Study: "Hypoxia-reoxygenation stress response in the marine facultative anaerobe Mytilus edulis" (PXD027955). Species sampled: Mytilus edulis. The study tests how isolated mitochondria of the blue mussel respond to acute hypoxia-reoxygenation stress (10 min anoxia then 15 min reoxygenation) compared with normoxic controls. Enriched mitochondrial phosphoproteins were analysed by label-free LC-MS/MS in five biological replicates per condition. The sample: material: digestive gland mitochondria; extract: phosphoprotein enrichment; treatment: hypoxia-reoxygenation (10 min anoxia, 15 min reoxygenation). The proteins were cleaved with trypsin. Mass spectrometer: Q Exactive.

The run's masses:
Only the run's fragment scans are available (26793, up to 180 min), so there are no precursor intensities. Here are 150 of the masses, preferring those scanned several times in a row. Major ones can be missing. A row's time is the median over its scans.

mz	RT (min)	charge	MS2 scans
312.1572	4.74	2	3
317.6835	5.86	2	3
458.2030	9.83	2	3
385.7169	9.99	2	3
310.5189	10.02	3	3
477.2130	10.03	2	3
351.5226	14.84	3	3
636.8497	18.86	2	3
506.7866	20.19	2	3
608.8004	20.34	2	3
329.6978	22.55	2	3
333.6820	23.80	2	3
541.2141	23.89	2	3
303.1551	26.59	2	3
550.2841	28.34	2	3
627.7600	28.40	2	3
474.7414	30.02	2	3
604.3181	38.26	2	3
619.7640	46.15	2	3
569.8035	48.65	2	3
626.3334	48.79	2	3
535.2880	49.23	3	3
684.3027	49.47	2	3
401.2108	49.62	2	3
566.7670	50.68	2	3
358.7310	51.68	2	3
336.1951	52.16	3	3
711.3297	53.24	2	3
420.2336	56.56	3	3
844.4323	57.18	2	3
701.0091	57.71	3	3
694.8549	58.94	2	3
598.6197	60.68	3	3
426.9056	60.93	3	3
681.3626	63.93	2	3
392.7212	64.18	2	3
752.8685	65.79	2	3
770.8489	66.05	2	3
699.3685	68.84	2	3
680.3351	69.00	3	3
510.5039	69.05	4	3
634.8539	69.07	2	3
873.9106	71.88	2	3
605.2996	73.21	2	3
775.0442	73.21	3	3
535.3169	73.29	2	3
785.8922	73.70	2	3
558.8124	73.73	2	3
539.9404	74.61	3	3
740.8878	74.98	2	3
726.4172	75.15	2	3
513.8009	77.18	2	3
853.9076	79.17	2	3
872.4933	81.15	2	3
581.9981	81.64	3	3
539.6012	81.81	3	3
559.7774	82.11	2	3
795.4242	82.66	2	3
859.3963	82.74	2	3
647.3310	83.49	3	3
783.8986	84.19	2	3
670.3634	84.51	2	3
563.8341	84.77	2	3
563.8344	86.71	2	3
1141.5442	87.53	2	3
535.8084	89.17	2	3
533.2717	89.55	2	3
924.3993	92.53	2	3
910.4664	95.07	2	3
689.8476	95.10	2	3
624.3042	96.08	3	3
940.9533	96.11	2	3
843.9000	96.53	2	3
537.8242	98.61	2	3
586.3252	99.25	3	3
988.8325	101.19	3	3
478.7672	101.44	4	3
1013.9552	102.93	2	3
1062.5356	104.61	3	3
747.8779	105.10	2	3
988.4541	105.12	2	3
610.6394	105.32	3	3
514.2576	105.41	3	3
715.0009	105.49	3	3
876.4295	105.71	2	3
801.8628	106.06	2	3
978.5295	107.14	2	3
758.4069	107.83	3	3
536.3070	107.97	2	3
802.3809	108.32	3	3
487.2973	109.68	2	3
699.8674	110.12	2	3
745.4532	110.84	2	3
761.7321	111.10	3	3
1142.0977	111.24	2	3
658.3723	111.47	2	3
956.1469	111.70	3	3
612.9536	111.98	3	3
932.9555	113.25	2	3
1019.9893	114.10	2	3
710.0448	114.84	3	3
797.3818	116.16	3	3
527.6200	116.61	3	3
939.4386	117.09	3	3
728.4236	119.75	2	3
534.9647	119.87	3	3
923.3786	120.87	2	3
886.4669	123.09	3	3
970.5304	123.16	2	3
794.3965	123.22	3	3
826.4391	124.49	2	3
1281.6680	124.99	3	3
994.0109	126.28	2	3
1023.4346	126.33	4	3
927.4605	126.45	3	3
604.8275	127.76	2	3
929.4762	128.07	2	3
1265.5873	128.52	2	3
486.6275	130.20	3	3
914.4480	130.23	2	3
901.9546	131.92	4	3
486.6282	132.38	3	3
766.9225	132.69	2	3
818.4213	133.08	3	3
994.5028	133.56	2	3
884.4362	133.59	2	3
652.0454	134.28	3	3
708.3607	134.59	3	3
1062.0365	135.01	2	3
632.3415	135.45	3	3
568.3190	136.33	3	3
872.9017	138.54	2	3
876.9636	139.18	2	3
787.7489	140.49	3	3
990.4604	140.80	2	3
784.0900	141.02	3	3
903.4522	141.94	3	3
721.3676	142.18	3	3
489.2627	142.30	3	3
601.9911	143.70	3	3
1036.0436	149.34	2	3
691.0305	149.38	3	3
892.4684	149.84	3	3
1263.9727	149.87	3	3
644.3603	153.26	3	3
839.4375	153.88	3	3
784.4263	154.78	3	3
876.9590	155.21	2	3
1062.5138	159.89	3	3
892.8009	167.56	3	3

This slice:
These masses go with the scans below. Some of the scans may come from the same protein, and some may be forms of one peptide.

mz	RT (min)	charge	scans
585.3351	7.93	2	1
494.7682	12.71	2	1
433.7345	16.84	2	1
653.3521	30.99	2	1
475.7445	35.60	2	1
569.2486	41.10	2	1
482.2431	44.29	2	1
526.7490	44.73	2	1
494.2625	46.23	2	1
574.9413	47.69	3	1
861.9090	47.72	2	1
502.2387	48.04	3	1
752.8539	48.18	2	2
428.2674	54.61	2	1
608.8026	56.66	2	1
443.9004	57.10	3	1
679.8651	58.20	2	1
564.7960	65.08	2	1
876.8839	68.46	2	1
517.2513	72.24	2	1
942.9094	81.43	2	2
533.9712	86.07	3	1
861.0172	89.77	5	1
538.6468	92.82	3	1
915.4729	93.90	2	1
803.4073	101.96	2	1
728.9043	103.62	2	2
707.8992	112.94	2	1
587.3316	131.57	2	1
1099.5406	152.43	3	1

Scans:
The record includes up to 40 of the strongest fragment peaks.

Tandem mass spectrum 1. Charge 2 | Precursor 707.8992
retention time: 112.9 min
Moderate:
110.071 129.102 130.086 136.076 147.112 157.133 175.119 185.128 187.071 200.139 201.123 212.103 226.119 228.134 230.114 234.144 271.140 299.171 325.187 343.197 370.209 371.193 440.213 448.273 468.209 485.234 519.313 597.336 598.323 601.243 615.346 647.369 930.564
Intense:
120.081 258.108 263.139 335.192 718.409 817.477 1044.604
Annotation: 129.10 = y1-H2O; 130.09 = y1-NH3; 147.11 = y1; 157.13 = internal-AI-CO; 185.13 = internal-AI; 187.07 = b2; 200.14 = internal-IN-CO; 228.13 = internal-IN; 230.11 = a3; 234.14 = y2; 258.11 = b3; 271.14 = internal-AQA; 299.17 = internal-AIN; 335.19 = y3; 343.20 = a4; 370.21 = internal-VAQA; 371.19 = b4; 448.27 = y4; 468.21 = b5-NH3; 485.23 = b5; 519.31 = y5; 598.32 = b6; 647.37 = y6; 718.41 = y7; 817.48 = y8; 930.56 = y9; 1044.60 = y10
Call: ADAINIVAQAITSK (0.99)

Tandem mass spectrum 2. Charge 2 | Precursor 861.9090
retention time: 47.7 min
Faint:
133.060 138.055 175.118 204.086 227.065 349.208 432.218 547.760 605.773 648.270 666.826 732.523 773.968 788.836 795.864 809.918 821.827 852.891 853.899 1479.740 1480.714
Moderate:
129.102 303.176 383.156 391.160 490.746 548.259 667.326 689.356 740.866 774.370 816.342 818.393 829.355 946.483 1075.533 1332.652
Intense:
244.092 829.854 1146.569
Annotation: 175.12 = y1; 227.07 = b2-NH3; 244.09 = b2; 303.18 = y2; 391.16 = b3; 432.22 = y3; 648.27 = b5; 666.83 = y10++; 689.36 = y5; 795.86 = y12-NH3++; 818.39 = y6; 852.89 = parent-H2O++; 946.48 = y7; 1075.53 = y8; 1146.57 = y9; 1332.65 = y10; 1479.74 = y11
Call: DQFWAEKEKEEQR (0.99)

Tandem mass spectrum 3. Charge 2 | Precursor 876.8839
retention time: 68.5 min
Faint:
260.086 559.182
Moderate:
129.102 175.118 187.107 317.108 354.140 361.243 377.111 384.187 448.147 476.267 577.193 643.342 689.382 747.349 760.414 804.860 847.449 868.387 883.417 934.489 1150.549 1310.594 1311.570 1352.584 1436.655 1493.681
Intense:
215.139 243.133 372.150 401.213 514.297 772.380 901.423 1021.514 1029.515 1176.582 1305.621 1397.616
Annotation: 175.12 = y1; 260.09 = b3; 317.11 = b4; 384.19 = y3-NH3; 401.21 = y3; 448.15 = b5; 514.30 = y4; 559.18 = b6-H2O; 577.19 = b6; 643.34 = y5; 747.35 = y12++; 772.38 = y6; 804.86 = y13++; 883.42 = y7-H2O; 901.42 = y7; 1029.52 = y8; 1176.58 = y9; 1305.62 = y10; 1436.66 = y11; 1493.68 = y12
Call: GSDGMEFKEEELPER (0.90)
Probable co-eluting peptide: EIISC(cam)ESSSAGGVDTLK, charge 2, m/z 876.92; its peaks: 243.13 = b2; 361.24 = y3; 476.27 = y4; 689.38 = y7; 760.41 = y8; 847.45 = y9; 1021.51 = y11; 1150.55 = y12; 1397.62 = y14

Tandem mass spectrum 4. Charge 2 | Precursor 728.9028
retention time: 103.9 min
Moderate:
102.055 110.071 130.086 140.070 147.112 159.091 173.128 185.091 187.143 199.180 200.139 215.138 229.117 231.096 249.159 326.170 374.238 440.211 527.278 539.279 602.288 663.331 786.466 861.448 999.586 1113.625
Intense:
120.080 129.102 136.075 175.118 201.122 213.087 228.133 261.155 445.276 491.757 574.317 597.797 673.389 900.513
Annotation: 102.06 = a1; 129.10 = y1-H2O; 130.09 = y1-NH3; 147.11 = y1; 187.14 = internal-TL-CO; 200.14 = internal-LN-CO; 201.12 = internal-VE-CO; 213.09 = b2-H2O; 215.14 = internal-TL; 228.13 = internal-LN; 229.12 = internal-VE; 231.10 = b2; 261.16 = y2; 326.17 = b3-H2O; 374.24 = y3; 440.21 = b4-H2O; 445.28 = y4; 539.28 = b5-H2O; 574.32 = y5; 673.39 = y6; 786.47 = y7; 900.51 = y8; 999.59 = y9; 1113.63 = y10
Call: ETLNVNIVEALNK (0.99)

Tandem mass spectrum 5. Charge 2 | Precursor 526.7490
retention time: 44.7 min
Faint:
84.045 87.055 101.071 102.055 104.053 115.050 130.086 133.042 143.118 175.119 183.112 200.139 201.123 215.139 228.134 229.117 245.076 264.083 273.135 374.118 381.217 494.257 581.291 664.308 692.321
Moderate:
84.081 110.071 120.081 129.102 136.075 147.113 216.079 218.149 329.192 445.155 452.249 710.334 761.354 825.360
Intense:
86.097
Annotation: -
Call: no confident match

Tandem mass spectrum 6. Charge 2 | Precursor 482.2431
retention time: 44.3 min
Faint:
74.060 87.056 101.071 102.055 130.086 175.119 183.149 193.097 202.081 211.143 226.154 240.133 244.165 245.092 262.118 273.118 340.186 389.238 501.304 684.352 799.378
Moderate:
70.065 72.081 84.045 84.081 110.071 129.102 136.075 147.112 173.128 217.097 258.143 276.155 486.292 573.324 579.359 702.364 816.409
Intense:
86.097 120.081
Annotation: 70.07 = Imm-P; 84.05 = Imm-E-H2O; 84.08 = Imm-K-NH3; 86.10 = Imm-L/I; 87.06 = Imm-N; 102.06 = Imm-E; 120.08 = Imm-F; 129.10 = y1-H2O; 130.09 = y1-NH3; 147.11 = y1; 183.15 = internal-PL-CO; 211.14 = internal-PL; 245.09 = b2-NH3; 258.14 = y2-H2O; 262.12 = b2; 276.16 = y2; 340.19 = internal-PLE; 389.24 = y3; 486.29 = y4; 573.32 = y5; 684.35 = y6-H2O; 702.36 = y6; 799.38 = y7-NH3; 816.41 = y7
Call: FNESPLEK (0.99)

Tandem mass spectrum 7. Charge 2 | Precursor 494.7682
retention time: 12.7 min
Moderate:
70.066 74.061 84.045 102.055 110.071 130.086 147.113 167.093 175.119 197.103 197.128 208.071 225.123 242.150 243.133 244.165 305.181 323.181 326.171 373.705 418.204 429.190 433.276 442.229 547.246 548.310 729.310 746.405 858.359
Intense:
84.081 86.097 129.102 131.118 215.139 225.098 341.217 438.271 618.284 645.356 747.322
Annotation: 70.07 = Imm-P; 74.06 = Imm-T; 84.05 = Imm-E-H2O; 84.08 = Imm-K-NH3; 86.10 = Imm-L/I; 102.06 = a1; 129.10 = y1-H2O; 130.09 = y1-NH3; 147.11 = y1; 215.14 = a2; 225.12 = b2-H2O; 243.13 = b2; 305.18 = y3; 323.18 = y6++; 326.17 = b3-H2O; 373.71 = y7++; 433.28 = y4; 442.23 = internal-TPDK; 645.36 = y6; 746.41 = y7
Call: ELTPDKTGK (0.99)

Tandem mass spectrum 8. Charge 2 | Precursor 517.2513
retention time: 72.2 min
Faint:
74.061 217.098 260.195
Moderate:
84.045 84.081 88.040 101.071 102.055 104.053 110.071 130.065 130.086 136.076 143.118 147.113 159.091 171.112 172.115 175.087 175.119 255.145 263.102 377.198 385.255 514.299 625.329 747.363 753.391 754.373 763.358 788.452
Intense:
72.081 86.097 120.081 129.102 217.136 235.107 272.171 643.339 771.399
Annotation: 84.05 = Imm-E-H2O; 86.10 = Imm-L/I; 88.04 = a1; 101.07 = Imm-Q; 102.06 = Imm-E; 120.08 = Imm-F; 175.12 = y1; 235.11 = a2; 255.15 = y2-NH3; 263.10 = b2; 272.17 = y2; 377.20 = y6-H2O++; 385.26 = y3; 514.30 = y4; 625.33 = y5-H2O; 643.34 = y5; 753.39 = y6-H2O; 754.37 = y6-NH3; 771.40 = y6
Call: DFQEEIPR (0.99)

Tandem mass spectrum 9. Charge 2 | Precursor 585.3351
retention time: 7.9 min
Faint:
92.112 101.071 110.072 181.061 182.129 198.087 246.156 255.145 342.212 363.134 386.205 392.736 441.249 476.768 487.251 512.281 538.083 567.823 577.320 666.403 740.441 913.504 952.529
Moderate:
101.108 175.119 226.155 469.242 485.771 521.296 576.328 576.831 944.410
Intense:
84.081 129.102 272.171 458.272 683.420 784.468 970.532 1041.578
Annotation: 84.08 = Imm-K-NH3; 101.11 = a1; 175.12 = y1; 182.13 = b2-H2O; 226.16 = internal-PK; 342.21 = y6++; 386.21 = b4; 392.74 = y7++; 441.25 = y4-NH3; 458.27 = y4; 469.24 = b5-H2O; 476.77 = y9-H2O++; 485.77 = y9++; 487.25 = b5; 512.28 = y10-H2O++; 521.30 = y10++; 576.33 = parent-H2O++; 576.83 = parent-H2O++ isotope; 683.42 = y6; 784.47 = y7; 913.50 = y8; 952.53 = y9-H2O; 970.53 = y9; 1041.58 = y10
Call: KAGETPKPVSR (0.99)

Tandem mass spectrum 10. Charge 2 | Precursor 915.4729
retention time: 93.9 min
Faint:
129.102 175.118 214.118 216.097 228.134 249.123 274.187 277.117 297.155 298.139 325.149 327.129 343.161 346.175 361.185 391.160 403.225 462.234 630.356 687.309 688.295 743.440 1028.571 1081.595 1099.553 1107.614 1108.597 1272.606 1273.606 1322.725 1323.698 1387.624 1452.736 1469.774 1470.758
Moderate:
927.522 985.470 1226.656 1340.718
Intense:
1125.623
Annotation: 175.12 = y1; 214.12 = b3; 216.10 = internal-NT; 228.13 = internal-QV; 249.12 = internal-FE-CO; 274.19 = y2; 277.12 = internal-FE; 361.19 = b4; 391.16 = internal-FEN; 403.23 = y3; 630.36 = y5; 687.31 = b7-H2O; 688.30 = b7-NH3; 743.44 = y6; 927.52 = y8; 1028.57 = y9; 1107.61 = y10-H2O; 1108.60 = y10-NH3; 1125.62 = y10; 1323.70 = y12-NH3; 1340.72 = y12; 1452.74 = y13-NH3
Call: GGVFENTPTPSLQVEVR (0.99)

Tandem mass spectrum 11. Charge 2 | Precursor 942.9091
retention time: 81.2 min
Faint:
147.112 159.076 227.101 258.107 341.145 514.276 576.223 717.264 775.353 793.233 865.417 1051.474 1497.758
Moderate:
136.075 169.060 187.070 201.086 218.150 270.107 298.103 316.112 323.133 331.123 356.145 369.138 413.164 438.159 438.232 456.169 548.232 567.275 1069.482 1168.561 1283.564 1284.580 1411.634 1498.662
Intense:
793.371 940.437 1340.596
Annotation: 136.08 = Imm-Y; 147.11 = y1; 159.08 = a2; 169.06 = b2-H2O; 187.07 = b2; 201.09 = internal-EA; 218.15 = y2; 227.10 = internal-PE; 258.11 = internal-GEA; 298.10 = b3-H2O; 316.11 = b3; 331.12 = internal-SAGD; 356.15 = internal-PEE; 369.14 = b4-H2O; 413.16 = internal-PEEG; 438.23 = y4; 456.17 = b5-H2O; 567.28 = y5; 717.26 = b8; 775.35 = y7-H2O; 793.37 = y7; 940.44 = y8; 1051.47 = y9-H2O; 1069.48 = y9; 1283.56 = y11; 1340.60 = y12; 1411.63 = y13; 1498.66 = y14
Call: EGEASAGDVEFPEEGYAK (0.99)

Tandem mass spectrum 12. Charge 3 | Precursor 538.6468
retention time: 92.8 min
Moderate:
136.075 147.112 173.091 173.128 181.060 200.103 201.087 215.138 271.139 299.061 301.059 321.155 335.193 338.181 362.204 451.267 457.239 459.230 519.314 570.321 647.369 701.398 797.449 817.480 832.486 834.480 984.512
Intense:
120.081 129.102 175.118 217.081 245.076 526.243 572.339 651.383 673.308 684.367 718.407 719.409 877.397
Against scan 1, the neutral mass is about 199.13 Da heavier. The peaks in common include scan 1's y1, y3, y5, y6, y7 and y8. Moved by the same mass: that scan's b3 to 457.24 (b5 here), b4 to 570.32 (b6 here), b5 to 684.37 (b7 here), b6 to 797.45 (b8 here).
Annotation: 129.10 = y1-H2O; 147.11 = y1; 271.14 = internal-AQA; 335.19 = y3; 457.24 = b5; 519.31 = y5; 570.32 = b6; 647.37 = y6; 684.37 = b7; 718.41 = y7; 797.45 = b8; 817.48 = y8
Call: AKADAINIVAQAITSK (0.99)

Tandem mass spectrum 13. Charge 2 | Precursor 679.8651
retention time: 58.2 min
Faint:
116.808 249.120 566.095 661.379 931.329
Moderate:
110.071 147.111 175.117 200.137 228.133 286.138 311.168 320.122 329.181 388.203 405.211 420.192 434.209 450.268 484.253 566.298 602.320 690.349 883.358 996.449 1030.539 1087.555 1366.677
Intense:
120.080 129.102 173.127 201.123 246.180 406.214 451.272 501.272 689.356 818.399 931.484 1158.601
Annotation: 173.13 = a2; 175.12 = y1; 201.12 = b2; 228.13 = internal-VAG; 286.14 = internal-STP; 311.17 = b4-H2O; 329.18 = b4; 484.25 = y4-NH3; 501.27 = y4; 602.32 = y5; 689.36 = y6; 818.40 = y7; 931.48 = y8; 1030.54 = y9; 1087.56 = y10; 1158.60 = y11
Call: TVAGVLESTPTQR (0.99)

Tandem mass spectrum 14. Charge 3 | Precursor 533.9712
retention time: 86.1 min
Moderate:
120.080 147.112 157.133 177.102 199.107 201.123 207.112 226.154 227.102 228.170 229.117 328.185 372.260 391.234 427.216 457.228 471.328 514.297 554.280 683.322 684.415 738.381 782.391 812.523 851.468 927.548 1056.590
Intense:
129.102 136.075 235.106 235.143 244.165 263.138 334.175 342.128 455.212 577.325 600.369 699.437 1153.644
Annotation: 129.10 = y1-H2O; 136.08 = Imm-Y; 147.11 = y1; 199.11 = internal-PE-CO; 201.12 = internal-DI-CO; 207.11 = internal-YA-CO; 226.15 = y2-H2O; 227.10 = internal-PE; 228.17 = internal-VK; 229.12 = internal-DI; 235.11 = internal-YA; 235.14 = a2; 244.17 = y2; 263.14 = b2; 328.19 = internal-DIV; 334.18 = b3; 342.13 = internal-PED; 372.26 = y3; 455.21 = internal-LPED; 457.23 = internal-EDIV; 471.33 = y4; 554.28 = internal-PEDIV; 577.33 = y10++; 600.37 = y5; 683.32 = internal-PEDIVE; 699.44 = y6; 812.52 = y7; 927.55 = y8; 1056.59 = y9; 1153.64 = y10
Call: VYALPEDIVEVKPK (0.99)

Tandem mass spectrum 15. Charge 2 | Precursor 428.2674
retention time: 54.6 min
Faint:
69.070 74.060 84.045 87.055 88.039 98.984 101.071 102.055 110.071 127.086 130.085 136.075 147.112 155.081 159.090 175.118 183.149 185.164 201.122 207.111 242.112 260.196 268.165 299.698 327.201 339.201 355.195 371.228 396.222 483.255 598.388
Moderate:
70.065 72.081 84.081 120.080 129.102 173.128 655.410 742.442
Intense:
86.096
Annotation: 70.07 = Imm-P; 84.05 = Imm-Q-NH3; 84.08 = Imm-K-NH3; 86.10 = Imm-L/I; 101.07 = Imm-Q; 127.09 = internal-GP-CO; 129.10 = y1-H2O; 130.09 = y1-NH3; 147.11 = y1; 155.08 = internal-GP; 173.13 = a2; 201.12 = b2; 242.11 = internal-SGP; 260.20 = y2; 268.17 = internal-GPL; 299.70 = y5++; 327.20 = a4; 339.20 = internal-PLQ; 355.20 = b4; 371.23 = y3-NH3; 396.22 = internal-GPLQ; 598.39 = y5; 655.41 = y6; 742.44 = y7
Call: ISGPLQIK (0.99)

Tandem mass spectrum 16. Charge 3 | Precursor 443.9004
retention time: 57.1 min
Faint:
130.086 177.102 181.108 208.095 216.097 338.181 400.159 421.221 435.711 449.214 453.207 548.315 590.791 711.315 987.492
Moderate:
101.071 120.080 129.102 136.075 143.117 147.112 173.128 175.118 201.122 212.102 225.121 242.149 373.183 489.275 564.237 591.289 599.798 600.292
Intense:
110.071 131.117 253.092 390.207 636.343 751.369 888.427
Annotation: 101.07 = Imm-Q; 110.07 = Imm-H; 120.08 = Imm-F; 173.13 = internal-TV-CO; 175.12 = y1; 201.12 = internal-TV; 216.10 = internal-SQ; 225.12 = b2-NH3; 242.15 = b2; 253.09 = internal-HD; 338.18 = internal-TVH; 373.18 = y3-NH3; 390.21 = y3; 400.16 = internal-HDF; 435.71 = y7-H2O++; 453.21 = internal-TVHD; 489.28 = y4; 599.80 = y10-H2O++; 600.29 = y10-NH3++; 636.34 = y5; 751.37 = y6; 888.43 = y7; 987.49 = y8
Call: LQTVHDFVSQR (0.99)

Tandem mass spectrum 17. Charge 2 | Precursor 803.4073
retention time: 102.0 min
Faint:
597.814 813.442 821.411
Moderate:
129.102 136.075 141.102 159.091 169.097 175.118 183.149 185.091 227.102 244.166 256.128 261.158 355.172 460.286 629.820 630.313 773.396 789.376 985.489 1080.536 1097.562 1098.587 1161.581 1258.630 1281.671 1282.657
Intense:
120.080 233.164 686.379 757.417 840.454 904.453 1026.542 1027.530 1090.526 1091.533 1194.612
Annotation: 120.08 = Imm-F; 141.10 = internal-PA-CO; 159.09 = Imm-W; 169.10 = internal-PA; 175.12 = y1; 185.09 = internal-SP; 227.10 = internal-PE; 233.16 = a2; 256.13 = internal-SPA; 261.16 = b2; 460.29 = y4; 597.81 = y11-CH4SO++; 629.82 = y11++; 686.38 = y6; 757.42 = y7; 840.45 = y8-CH4SO; 904.45 = y8; 1090.53 = y9; 1091.53 = y9 isotope; 1161.58 = y10; 1258.63 = y11
Call: LFSPAWM(ox)APEALTR (0.99)

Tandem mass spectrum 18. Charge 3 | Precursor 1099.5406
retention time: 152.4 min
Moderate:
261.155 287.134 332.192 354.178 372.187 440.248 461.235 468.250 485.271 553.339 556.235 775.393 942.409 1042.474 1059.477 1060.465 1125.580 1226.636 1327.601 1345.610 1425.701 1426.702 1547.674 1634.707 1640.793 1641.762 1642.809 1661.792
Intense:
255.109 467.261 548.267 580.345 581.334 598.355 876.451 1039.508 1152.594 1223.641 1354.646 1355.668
Annotation: 255.11 = b3-H2O; 261.16 = y2; 287.13 = internal-ANT; 332.19 = y3; 354.18 = b4-H2O; 372.19 = b4; 461.24 = y4; 467.26 = b5-H2O; 485.27 = b5; 548.27 = y5; 556.24 = internal-PANTGD; 580.35 = b6-H2O; 581.33 = b6-NH3; 598.36 = b6; 775.39 = y7; 1039.51 = y9; 1152.59 = y10; 1425.70 = y13; 1426.70 = y13 isotope; 1640.79 = y15
Call: GNTVLLPANTGDVSSMVSQAMAIYTNLSEANK (0.99)

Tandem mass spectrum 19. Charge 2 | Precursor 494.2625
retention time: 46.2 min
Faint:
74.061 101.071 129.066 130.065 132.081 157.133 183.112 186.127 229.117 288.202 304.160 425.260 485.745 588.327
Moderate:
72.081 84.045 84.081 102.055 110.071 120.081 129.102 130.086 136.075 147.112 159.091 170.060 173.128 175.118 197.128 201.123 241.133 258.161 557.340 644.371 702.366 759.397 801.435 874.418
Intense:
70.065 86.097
Annotation: 72.08 = Imm-V; 86.10 = Imm-L/I; 110.07 = Imm-H; 136.08 = Imm-Y; 159.09 = Imm-W; 175.12 = y1; 258.16 = a2; 288.20 = y2; 425.26 = y3; 485.75 = parent-NH3++; 588.33 = y4; 702.37 = y5; 801.44 = y6
Call: WVNYHLR (0.99)

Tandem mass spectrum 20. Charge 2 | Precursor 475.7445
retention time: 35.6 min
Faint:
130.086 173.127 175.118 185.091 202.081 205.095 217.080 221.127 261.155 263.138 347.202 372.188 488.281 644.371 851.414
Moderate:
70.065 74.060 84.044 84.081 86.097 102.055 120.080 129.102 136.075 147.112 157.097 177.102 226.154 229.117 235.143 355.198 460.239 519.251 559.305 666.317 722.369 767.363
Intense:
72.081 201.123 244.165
Annotation: 70.07 = Imm-P; 72.08 = Imm-V; 84.04 = Imm-E-H2O; 84.08 = Imm-K-NH3; 102.06 = Imm-E; 129.10 = y1-H2O; 130.09 = y1-NH3; 136.08 = Imm-Y; 147.11 = y1; 201.12 = a2; 217.08 = internal-SE; 226.15 = y2-H2O; 229.12 = b2; 235.14 = internal-YV-CO; 244.17 = y2; 263.14 = internal-YV; 355.20 = y3-H2O; 460.24 = y4; 559.31 = y5; 722.37 = y6; 851.41 = y7
Call: VEYVSEPK (0.99)
Probable co-eluting peptide: SPTFGDATR, charge 2, m/z 476.23; its peaks: 175.12 = y1; 185.09 = b2; 347.20 = y3; 519.25 = y5; 666.32 = y6; 767.36 = y7

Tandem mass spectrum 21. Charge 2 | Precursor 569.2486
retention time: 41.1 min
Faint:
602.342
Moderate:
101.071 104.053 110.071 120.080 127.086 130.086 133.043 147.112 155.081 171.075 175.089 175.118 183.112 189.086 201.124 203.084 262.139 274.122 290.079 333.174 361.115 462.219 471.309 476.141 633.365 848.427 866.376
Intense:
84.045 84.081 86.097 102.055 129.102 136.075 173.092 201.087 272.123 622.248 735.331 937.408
Annotation: 84.05 = Imm-E-H2O; 84.08 = Imm-K-NH3; 86.10 = Imm-L/I; 102.06 = Imm-E; 104.05 = Imm-M; 129.10 = y1-H2O; 130.09 = y1-NH3; 133.04 = Imm-C(cam); 147.11 = y1; 173.09 = a2; 175.09 = internal-AM-CO; 201.09 = b2; 203.08 = internal-AM; 262.14 = y2; 272.12 = b3; 274.12 = internal-LC(cam); 290.08 = internal-C(cam)E; 333.17 = y3; 361.12 = internal-C(cam)EA; 462.22 = y4; 476.14 = internal-C(cam)EAD; 622.25 = y5; 735.33 = y6; 866.38 = y7; 937.41 = y8
Call: AEAMLC(cam)EADK (0.99)

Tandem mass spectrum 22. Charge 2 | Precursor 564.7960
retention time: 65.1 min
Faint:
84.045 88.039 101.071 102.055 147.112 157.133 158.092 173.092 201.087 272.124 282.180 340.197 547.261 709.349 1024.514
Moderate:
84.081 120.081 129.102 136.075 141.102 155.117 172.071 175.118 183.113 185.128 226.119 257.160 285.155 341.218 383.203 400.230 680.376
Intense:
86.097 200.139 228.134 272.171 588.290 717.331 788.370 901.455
Annotation: 84.05 = Imm-E-H2O; 86.10 = Imm-L/I; 101.07 = Imm-Q; 102.06 = Imm-E; 157.13 = internal-LA-CO; 158.09 = y1-NH3; 173.09 = internal-AE-CO; 175.12 = y1; 185.13 = internal-LA; 200.14 = a2; 201.09 = internal-AE; 226.12 = internal-PQ; 228.13 = b2; 341.22 = b3; 383.20 = y3-NH3; 400.23 = y3; 588.29 = y5; 717.33 = y6; 788.37 = y7; 901.46 = y8
Call: NLLAEGMPQR (0.99)

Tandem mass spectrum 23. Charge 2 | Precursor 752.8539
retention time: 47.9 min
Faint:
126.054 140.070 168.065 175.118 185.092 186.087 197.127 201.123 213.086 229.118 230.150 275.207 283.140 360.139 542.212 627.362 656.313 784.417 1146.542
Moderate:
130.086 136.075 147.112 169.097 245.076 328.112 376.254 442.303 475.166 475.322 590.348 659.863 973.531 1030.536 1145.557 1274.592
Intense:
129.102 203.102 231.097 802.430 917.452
Annotation: 129.10 = y1-H2O; 130.09 = y1-NH3; 147.11 = y1; 201.12 = internal-VT; 203.10 = a2; 213.09 = b2-H2O; 229.12 = internal-DI; 230.15 = internal-TK; 231.10 = b2; 245.08 = internal-ED; 275.21 = y2; 328.11 = internal-DPD; 360.14 = b3; 376.25 = y3; 475.17 = b4; 475.32 = y4; 590.35 = y5; 784.42 = y7-H2O; 802.43 = y7; 917.45 = y8; 1030.54 = y9; 1145.56 = y10; 1274.59 = y11
Call: TEEDIDPDDVTKK (0.99)

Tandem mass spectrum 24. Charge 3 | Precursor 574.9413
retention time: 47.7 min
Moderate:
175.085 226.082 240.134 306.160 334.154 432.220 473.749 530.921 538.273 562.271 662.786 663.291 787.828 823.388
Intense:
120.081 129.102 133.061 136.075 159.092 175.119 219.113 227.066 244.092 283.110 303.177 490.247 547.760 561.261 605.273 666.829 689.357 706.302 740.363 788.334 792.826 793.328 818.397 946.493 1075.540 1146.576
Same neutral mass as scan 2, in a different charge state and at about the same time. The peaks in common include that scan's y2, y3, y5, y6, y7, y8, y9 and y10++.
Annotation: 120.08 = Imm-F; 159.09 = Imm-W; 175.12 = y1; 226.08 = b2-H2O; 227.07 = b2-NH3; 244.09 = b2; 303.18 = y2; 306.16 = internal-FW-CO; 334.15 = internal-FW; 432.22 = y3; 473.75 = y7++; 538.27 = y8++; 561.26 = y4; 666.83 = y10++; 689.36 = y5; 740.36 = y11++; 818.40 = y6; 946.49 = y7; 1075.54 = y8; 1146.58 = y9
Call: DQFWAEKEKEEQR (0.99)

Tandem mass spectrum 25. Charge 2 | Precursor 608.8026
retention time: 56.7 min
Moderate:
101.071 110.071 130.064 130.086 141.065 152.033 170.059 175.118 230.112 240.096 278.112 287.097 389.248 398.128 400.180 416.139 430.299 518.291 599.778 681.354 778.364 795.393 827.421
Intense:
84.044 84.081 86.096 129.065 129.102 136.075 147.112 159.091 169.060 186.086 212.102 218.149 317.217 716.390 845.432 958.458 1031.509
Annotation: 84.04 = Imm-E-H2O; 84.08 = Imm-K-NH3; 86.10 = Imm-L/I; 101.07 = Imm-Q; 129.10 = y1-H2O; 130.09 = y1-NH3; 147.11 = y1; 159.09 = Imm-W; 169.06 = b2-NH3; 186.09 = b2; 218.15 = y2; 287.10 = internal-GND; 317.22 = y3; 400.18 = internal-GNDI; 416.14 = internal-EGND; 430.30 = y4; 716.39 = y7; 827.42 = y8-H2O; 845.43 = y8; 1031.51 = y9
Call: GQWEGNDIVAK (0.99)
Probable co-eluting peptide: QEYNYETLR, charge 2, m/z 608.28; its peaks: 175.12 = y1; 389.25 = y3; 518.29 = y4; 681.35 = y5; 795.39 = y6; 958.46 = y7

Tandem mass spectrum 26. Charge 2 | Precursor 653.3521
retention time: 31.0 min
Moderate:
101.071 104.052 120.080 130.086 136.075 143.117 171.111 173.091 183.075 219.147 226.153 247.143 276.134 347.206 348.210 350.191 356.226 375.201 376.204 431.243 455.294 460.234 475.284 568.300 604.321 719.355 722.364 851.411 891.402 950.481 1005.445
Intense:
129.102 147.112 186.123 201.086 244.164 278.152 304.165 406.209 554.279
Against scan 20, this peptide measures about 355.22 Da heavier. The peaks in common include that scan's y1, y2, y4, y6 and y7.
Annotation: 129.10 = y1-H2O; 130.09 = y1-NH3; 136.08 = Imm-Y; 143.12 = a2; 147.11 = y1; 171.11 = b2; 226.15 = y2-H2O; 244.16 = y2; 356.23 = b4; 455.29 = b5; 460.23 = y4; 568.30 = y10++; 722.36 = y6; 851.41 = y7; 950.48 = y8
Call: VAGKVEYVSEPK (0.90)

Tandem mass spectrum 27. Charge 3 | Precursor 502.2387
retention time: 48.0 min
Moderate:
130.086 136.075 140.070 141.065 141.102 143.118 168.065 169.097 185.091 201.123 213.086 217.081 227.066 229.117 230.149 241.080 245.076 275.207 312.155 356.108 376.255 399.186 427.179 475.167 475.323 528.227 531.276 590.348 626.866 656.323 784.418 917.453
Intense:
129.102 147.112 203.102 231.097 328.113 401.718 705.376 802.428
The same neutral mass as scan 23, at another charge and at about the same time. Recurring here: that scan's b4, y1, y2, y3, y4, y5, y7 and y8.
Annotation: 129.10 = y1-H2O; 130.09 = y1-NH3; 147.11 = y1; 201.12 = internal-VT; 203.10 = a2; 213.09 = b2-H2O; 217.08 = internal-ED-CO; 227.07 = internal-ED-H2O; 229.12 = internal-DI; 230.15 = internal-TK; 231.10 = b2; 245.08 = internal-ED; 275.21 = y2; 328.11 = internal-DPD; 376.26 = y3; 401.72 = y7++; 427.18 = internal-PDDV; 475.17 = b4; 475.32 = y4; 528.23 = internal-PDDVT; 590.35 = y5; 656.32 = internal-PDDVTK; 705.38 = y6; 784.42 = y7-H2O; 802.43 = y7; 917.45 = y8
Call: TEEDIDPDDVTKK (0.99)

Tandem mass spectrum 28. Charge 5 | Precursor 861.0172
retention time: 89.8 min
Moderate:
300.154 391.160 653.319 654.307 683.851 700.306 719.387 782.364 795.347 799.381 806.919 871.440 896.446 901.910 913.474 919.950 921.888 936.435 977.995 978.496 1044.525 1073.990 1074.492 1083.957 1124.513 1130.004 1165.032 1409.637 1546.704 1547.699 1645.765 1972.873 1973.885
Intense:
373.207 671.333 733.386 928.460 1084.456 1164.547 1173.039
Annotation: 300.15 = internal-GIE; 373.21 = y3; 391.16 = internal-FEN; 653.32 = b6-H2O; 654.31 = b6-NH3; 671.33 = b6; 683.85 = b13++; 733.39 = b14++; 782.36 = y21+++; 806.92 = b15++; 871.44 = b16++; 896.45 = b8; 919.95 = b17-NH3++; 928.46 = b17++; 978.00 = b18++; 978.50 = b18++ isotope; 1044.53 = y9; 1073.99 = y19++; 1074.49 = y19++ isotope; 1124.51 = y20++; 1173.04 = y21++; 1409.64 = y12; 1546.70 = y13; 1547.70 = y13 isotope; 1645.77 = y14
Call: KGIENEPQKVEGGVFENVPTSEEGVVHSYDAQEETLPEK isolated at M+2 (0.90)

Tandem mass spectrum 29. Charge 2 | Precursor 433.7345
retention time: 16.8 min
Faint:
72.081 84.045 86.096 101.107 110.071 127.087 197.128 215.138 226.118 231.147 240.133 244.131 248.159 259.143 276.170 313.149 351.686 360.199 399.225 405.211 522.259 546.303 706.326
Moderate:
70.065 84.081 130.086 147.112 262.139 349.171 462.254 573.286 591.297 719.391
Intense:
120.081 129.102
Annotation: 84.05 = Imm-E-H2O; 84.08 = Imm-K-NH3; 86.10 = Imm-L/I; 101.11 = Imm-K; 120.08 = Imm-F; 129.10 = y1-H2O; 130.09 = y1-NH3; 147.11 = y1; 244.13 = y2-H2O; 259.14 = b2-NH3; 262.14 = y2; 276.17 = b2; 349.17 = y3; 351.69 = y6-NH3++; 360.20 = y6++; 405.21 = b3; 462.25 = y4; 573.29 = y5-H2O; 591.30 = y5; 719.39 = y6
Call: FKEISDK (0.99)

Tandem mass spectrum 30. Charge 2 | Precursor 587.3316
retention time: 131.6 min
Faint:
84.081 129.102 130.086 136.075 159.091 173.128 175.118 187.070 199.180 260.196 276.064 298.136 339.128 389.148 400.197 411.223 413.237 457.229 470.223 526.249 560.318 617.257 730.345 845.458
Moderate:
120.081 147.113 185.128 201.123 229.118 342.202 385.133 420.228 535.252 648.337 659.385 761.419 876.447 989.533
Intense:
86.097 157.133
Annotation: 84.08 = Imm-K-NH3; 86.10 = Imm-L/I; 129.10 = y1-H2O; 130.09 = y1-NH3; 147.11 = y1; 157.13 = a2; 185.13 = b2; 201.12 = internal-LD-CO; 229.12 = internal-LD; 260.20 = y2; 276.06 = internal-DC(cam); 342.20 = internal-ILD; 389.15 = internal-IDC(cam); 413.24 = b4; 420.23 = y3; 457.23 = internal-DLID; 535.25 = y4; 648.34 = y5; 761.42 = y6; 876.45 = y7; 989.53 = y8
Call: AILDLIDC(cam)IK (0.99)

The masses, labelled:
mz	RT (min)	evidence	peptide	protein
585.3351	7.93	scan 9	KAGETPKPVSR	LIM zinc-binding domain-containing protein (A0A8S3VFX6)
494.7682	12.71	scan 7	ELTPDKTGK	LIM zinc-binding domain-containing protein (A0A8S3VFX6)
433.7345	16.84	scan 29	FKEISDK	LIM zinc-binding domain-containing protein (A0A8S3VFX6)
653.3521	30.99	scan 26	VAGKVEYVSEPK	LIM zinc-binding domain-containing protein (A0A8S3VFX6)
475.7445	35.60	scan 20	VEYVSEPK	LIM zinc-binding domain-containing protein (A0A8S3VFX6)
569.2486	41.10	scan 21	AEAMLC(cam)EADK	PLS3 (A0A8S3RSA0)
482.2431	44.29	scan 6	FNESPLEK	ILK (A0A8S3V1Y2)
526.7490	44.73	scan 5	unlabelled	-
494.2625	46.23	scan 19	WVNYHLR	PLS3 (A0A8S3RSA0)
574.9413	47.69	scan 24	DQFWAEKEKEEQR	DBNL (A0A8S3VMV7)
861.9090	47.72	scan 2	DQFWAEKEKEEQR	DBNL (A0A8S3VMV7)
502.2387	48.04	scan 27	TEEDIDPDDVTKK	DBNL (A0A8S3VMV7)
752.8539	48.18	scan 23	TEEDIDPDDVTKK	DBNL (A0A8S3VMV7)
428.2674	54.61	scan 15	ISGPLQIK	ABCD2 (A0A8S3SJM0)
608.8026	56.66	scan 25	GQWEGNDIVAK	ILK (A0A8S3V1Y2)
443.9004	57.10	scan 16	LQTVHDFVSQR	UBX domain-containing protein 4 (A0A8S3UFM2)
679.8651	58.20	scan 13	TVAGVLESTPTQR	LIM zinc-binding domain-containing protein (A0A8S3VFX6)
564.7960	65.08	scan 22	NLLAEGMPQR	DBNL (A0A8S3VMV7)
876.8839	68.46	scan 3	GSDGMEFKEEELPER	LIM zinc-binding domain-containing protein (A0A8S3VFX6)
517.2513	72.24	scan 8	DFQEEIPR	ILK (A0A8S3V1Y2)
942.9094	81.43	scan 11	EGEASAGDVEFPEEGYAK	LIM zinc-binding domain-containing protein (A0A8S3VFX6)
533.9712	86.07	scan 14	VYALPEDIVEVKPK	PLS3 (A0A8S3RSA0)
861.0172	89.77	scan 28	KGIENEPQKVEGGVFENVPTSEEGVVHSYDAQEETLPEK isolated at M+2	LIM zinc-binding domain-containing protein (A0A8S3VFX6)
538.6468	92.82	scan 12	AKADAINIVAQAITSK	Uncharacterized protein C16G5.07c,Stomatin-like protein 2, mitochondrial (A0A8S3Q175)
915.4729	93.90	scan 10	GGVFENTPTPSLQVEVR	LIM zinc-binding domain-containing protein (A0A8S3VFX6)
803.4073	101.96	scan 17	LFSPAWM(ox)APEALTR	ILK (A0A8S3V1Y2)
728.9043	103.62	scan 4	ETLNVNIVEALNK	Uncharacterized protein C16G5.07c,Stomatin-like protein 2, mitochondrial (A0A8S3Q175)
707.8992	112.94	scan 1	ADAINIVAQAITSK	Uncharacterized protein C16G5.07c,Stomatin-like protein 2, mitochondrial (A0A8S3Q175)
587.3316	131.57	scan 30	AILDLIDC(cam)IK	PLS3 (A0A8S3RSA0)
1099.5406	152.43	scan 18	GNTVLLPANTGDVSSMVSQAMAIYTNLSEANK	Uncharacterized protein C16G5.07c,Stomatin-like protein 2, mitochondrial (A0A8S3Q175)

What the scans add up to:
- Scans 1, 4, 12 and 18: 4 peptides of Uncharacterized protein C16G5.07c,Stomatin-like protein 2, mitochondrial (MEDL_5440, A0A8S3Q175). These scans cover residues 121-133, 223-238 and 263-294 of its 342 residues.
- Scans 2, 22, 23, 24 and 27: 3 peptides of DBNL (MEDL_67704, A0A8S3VMV7). These scans cover residues 152-164, 209-221 and 423-432 of its 548 residues.
- Scans 3, 7, 9, 10, 11, 13, 20, 26, 28 and 29: 10 peptides of LIM zinc-binding domain-containing protein (MEDL_68102, A0A8S3VFX6). These scans cover residues 133-183, 275-281, 293-301, 391-403, 409-423, 458-474, 494-511 and 618-628 of its 750 residues.
- Scans 6, 8, 17 and 25: 4 peptides of ILK (MEDL_63016, A0A8S3V1Y2). These scans cover residues 132-139, 209-219, 233-240 and 347-360 of its 417 residues.
- Scans 14, 19, 21 and 30: 4 peptides of PLS3 (MEDL_23495, A0A8S3RSA0). These scans cover residues 84-90, 139-148, 353-362 and 398-411 of its 433 residues.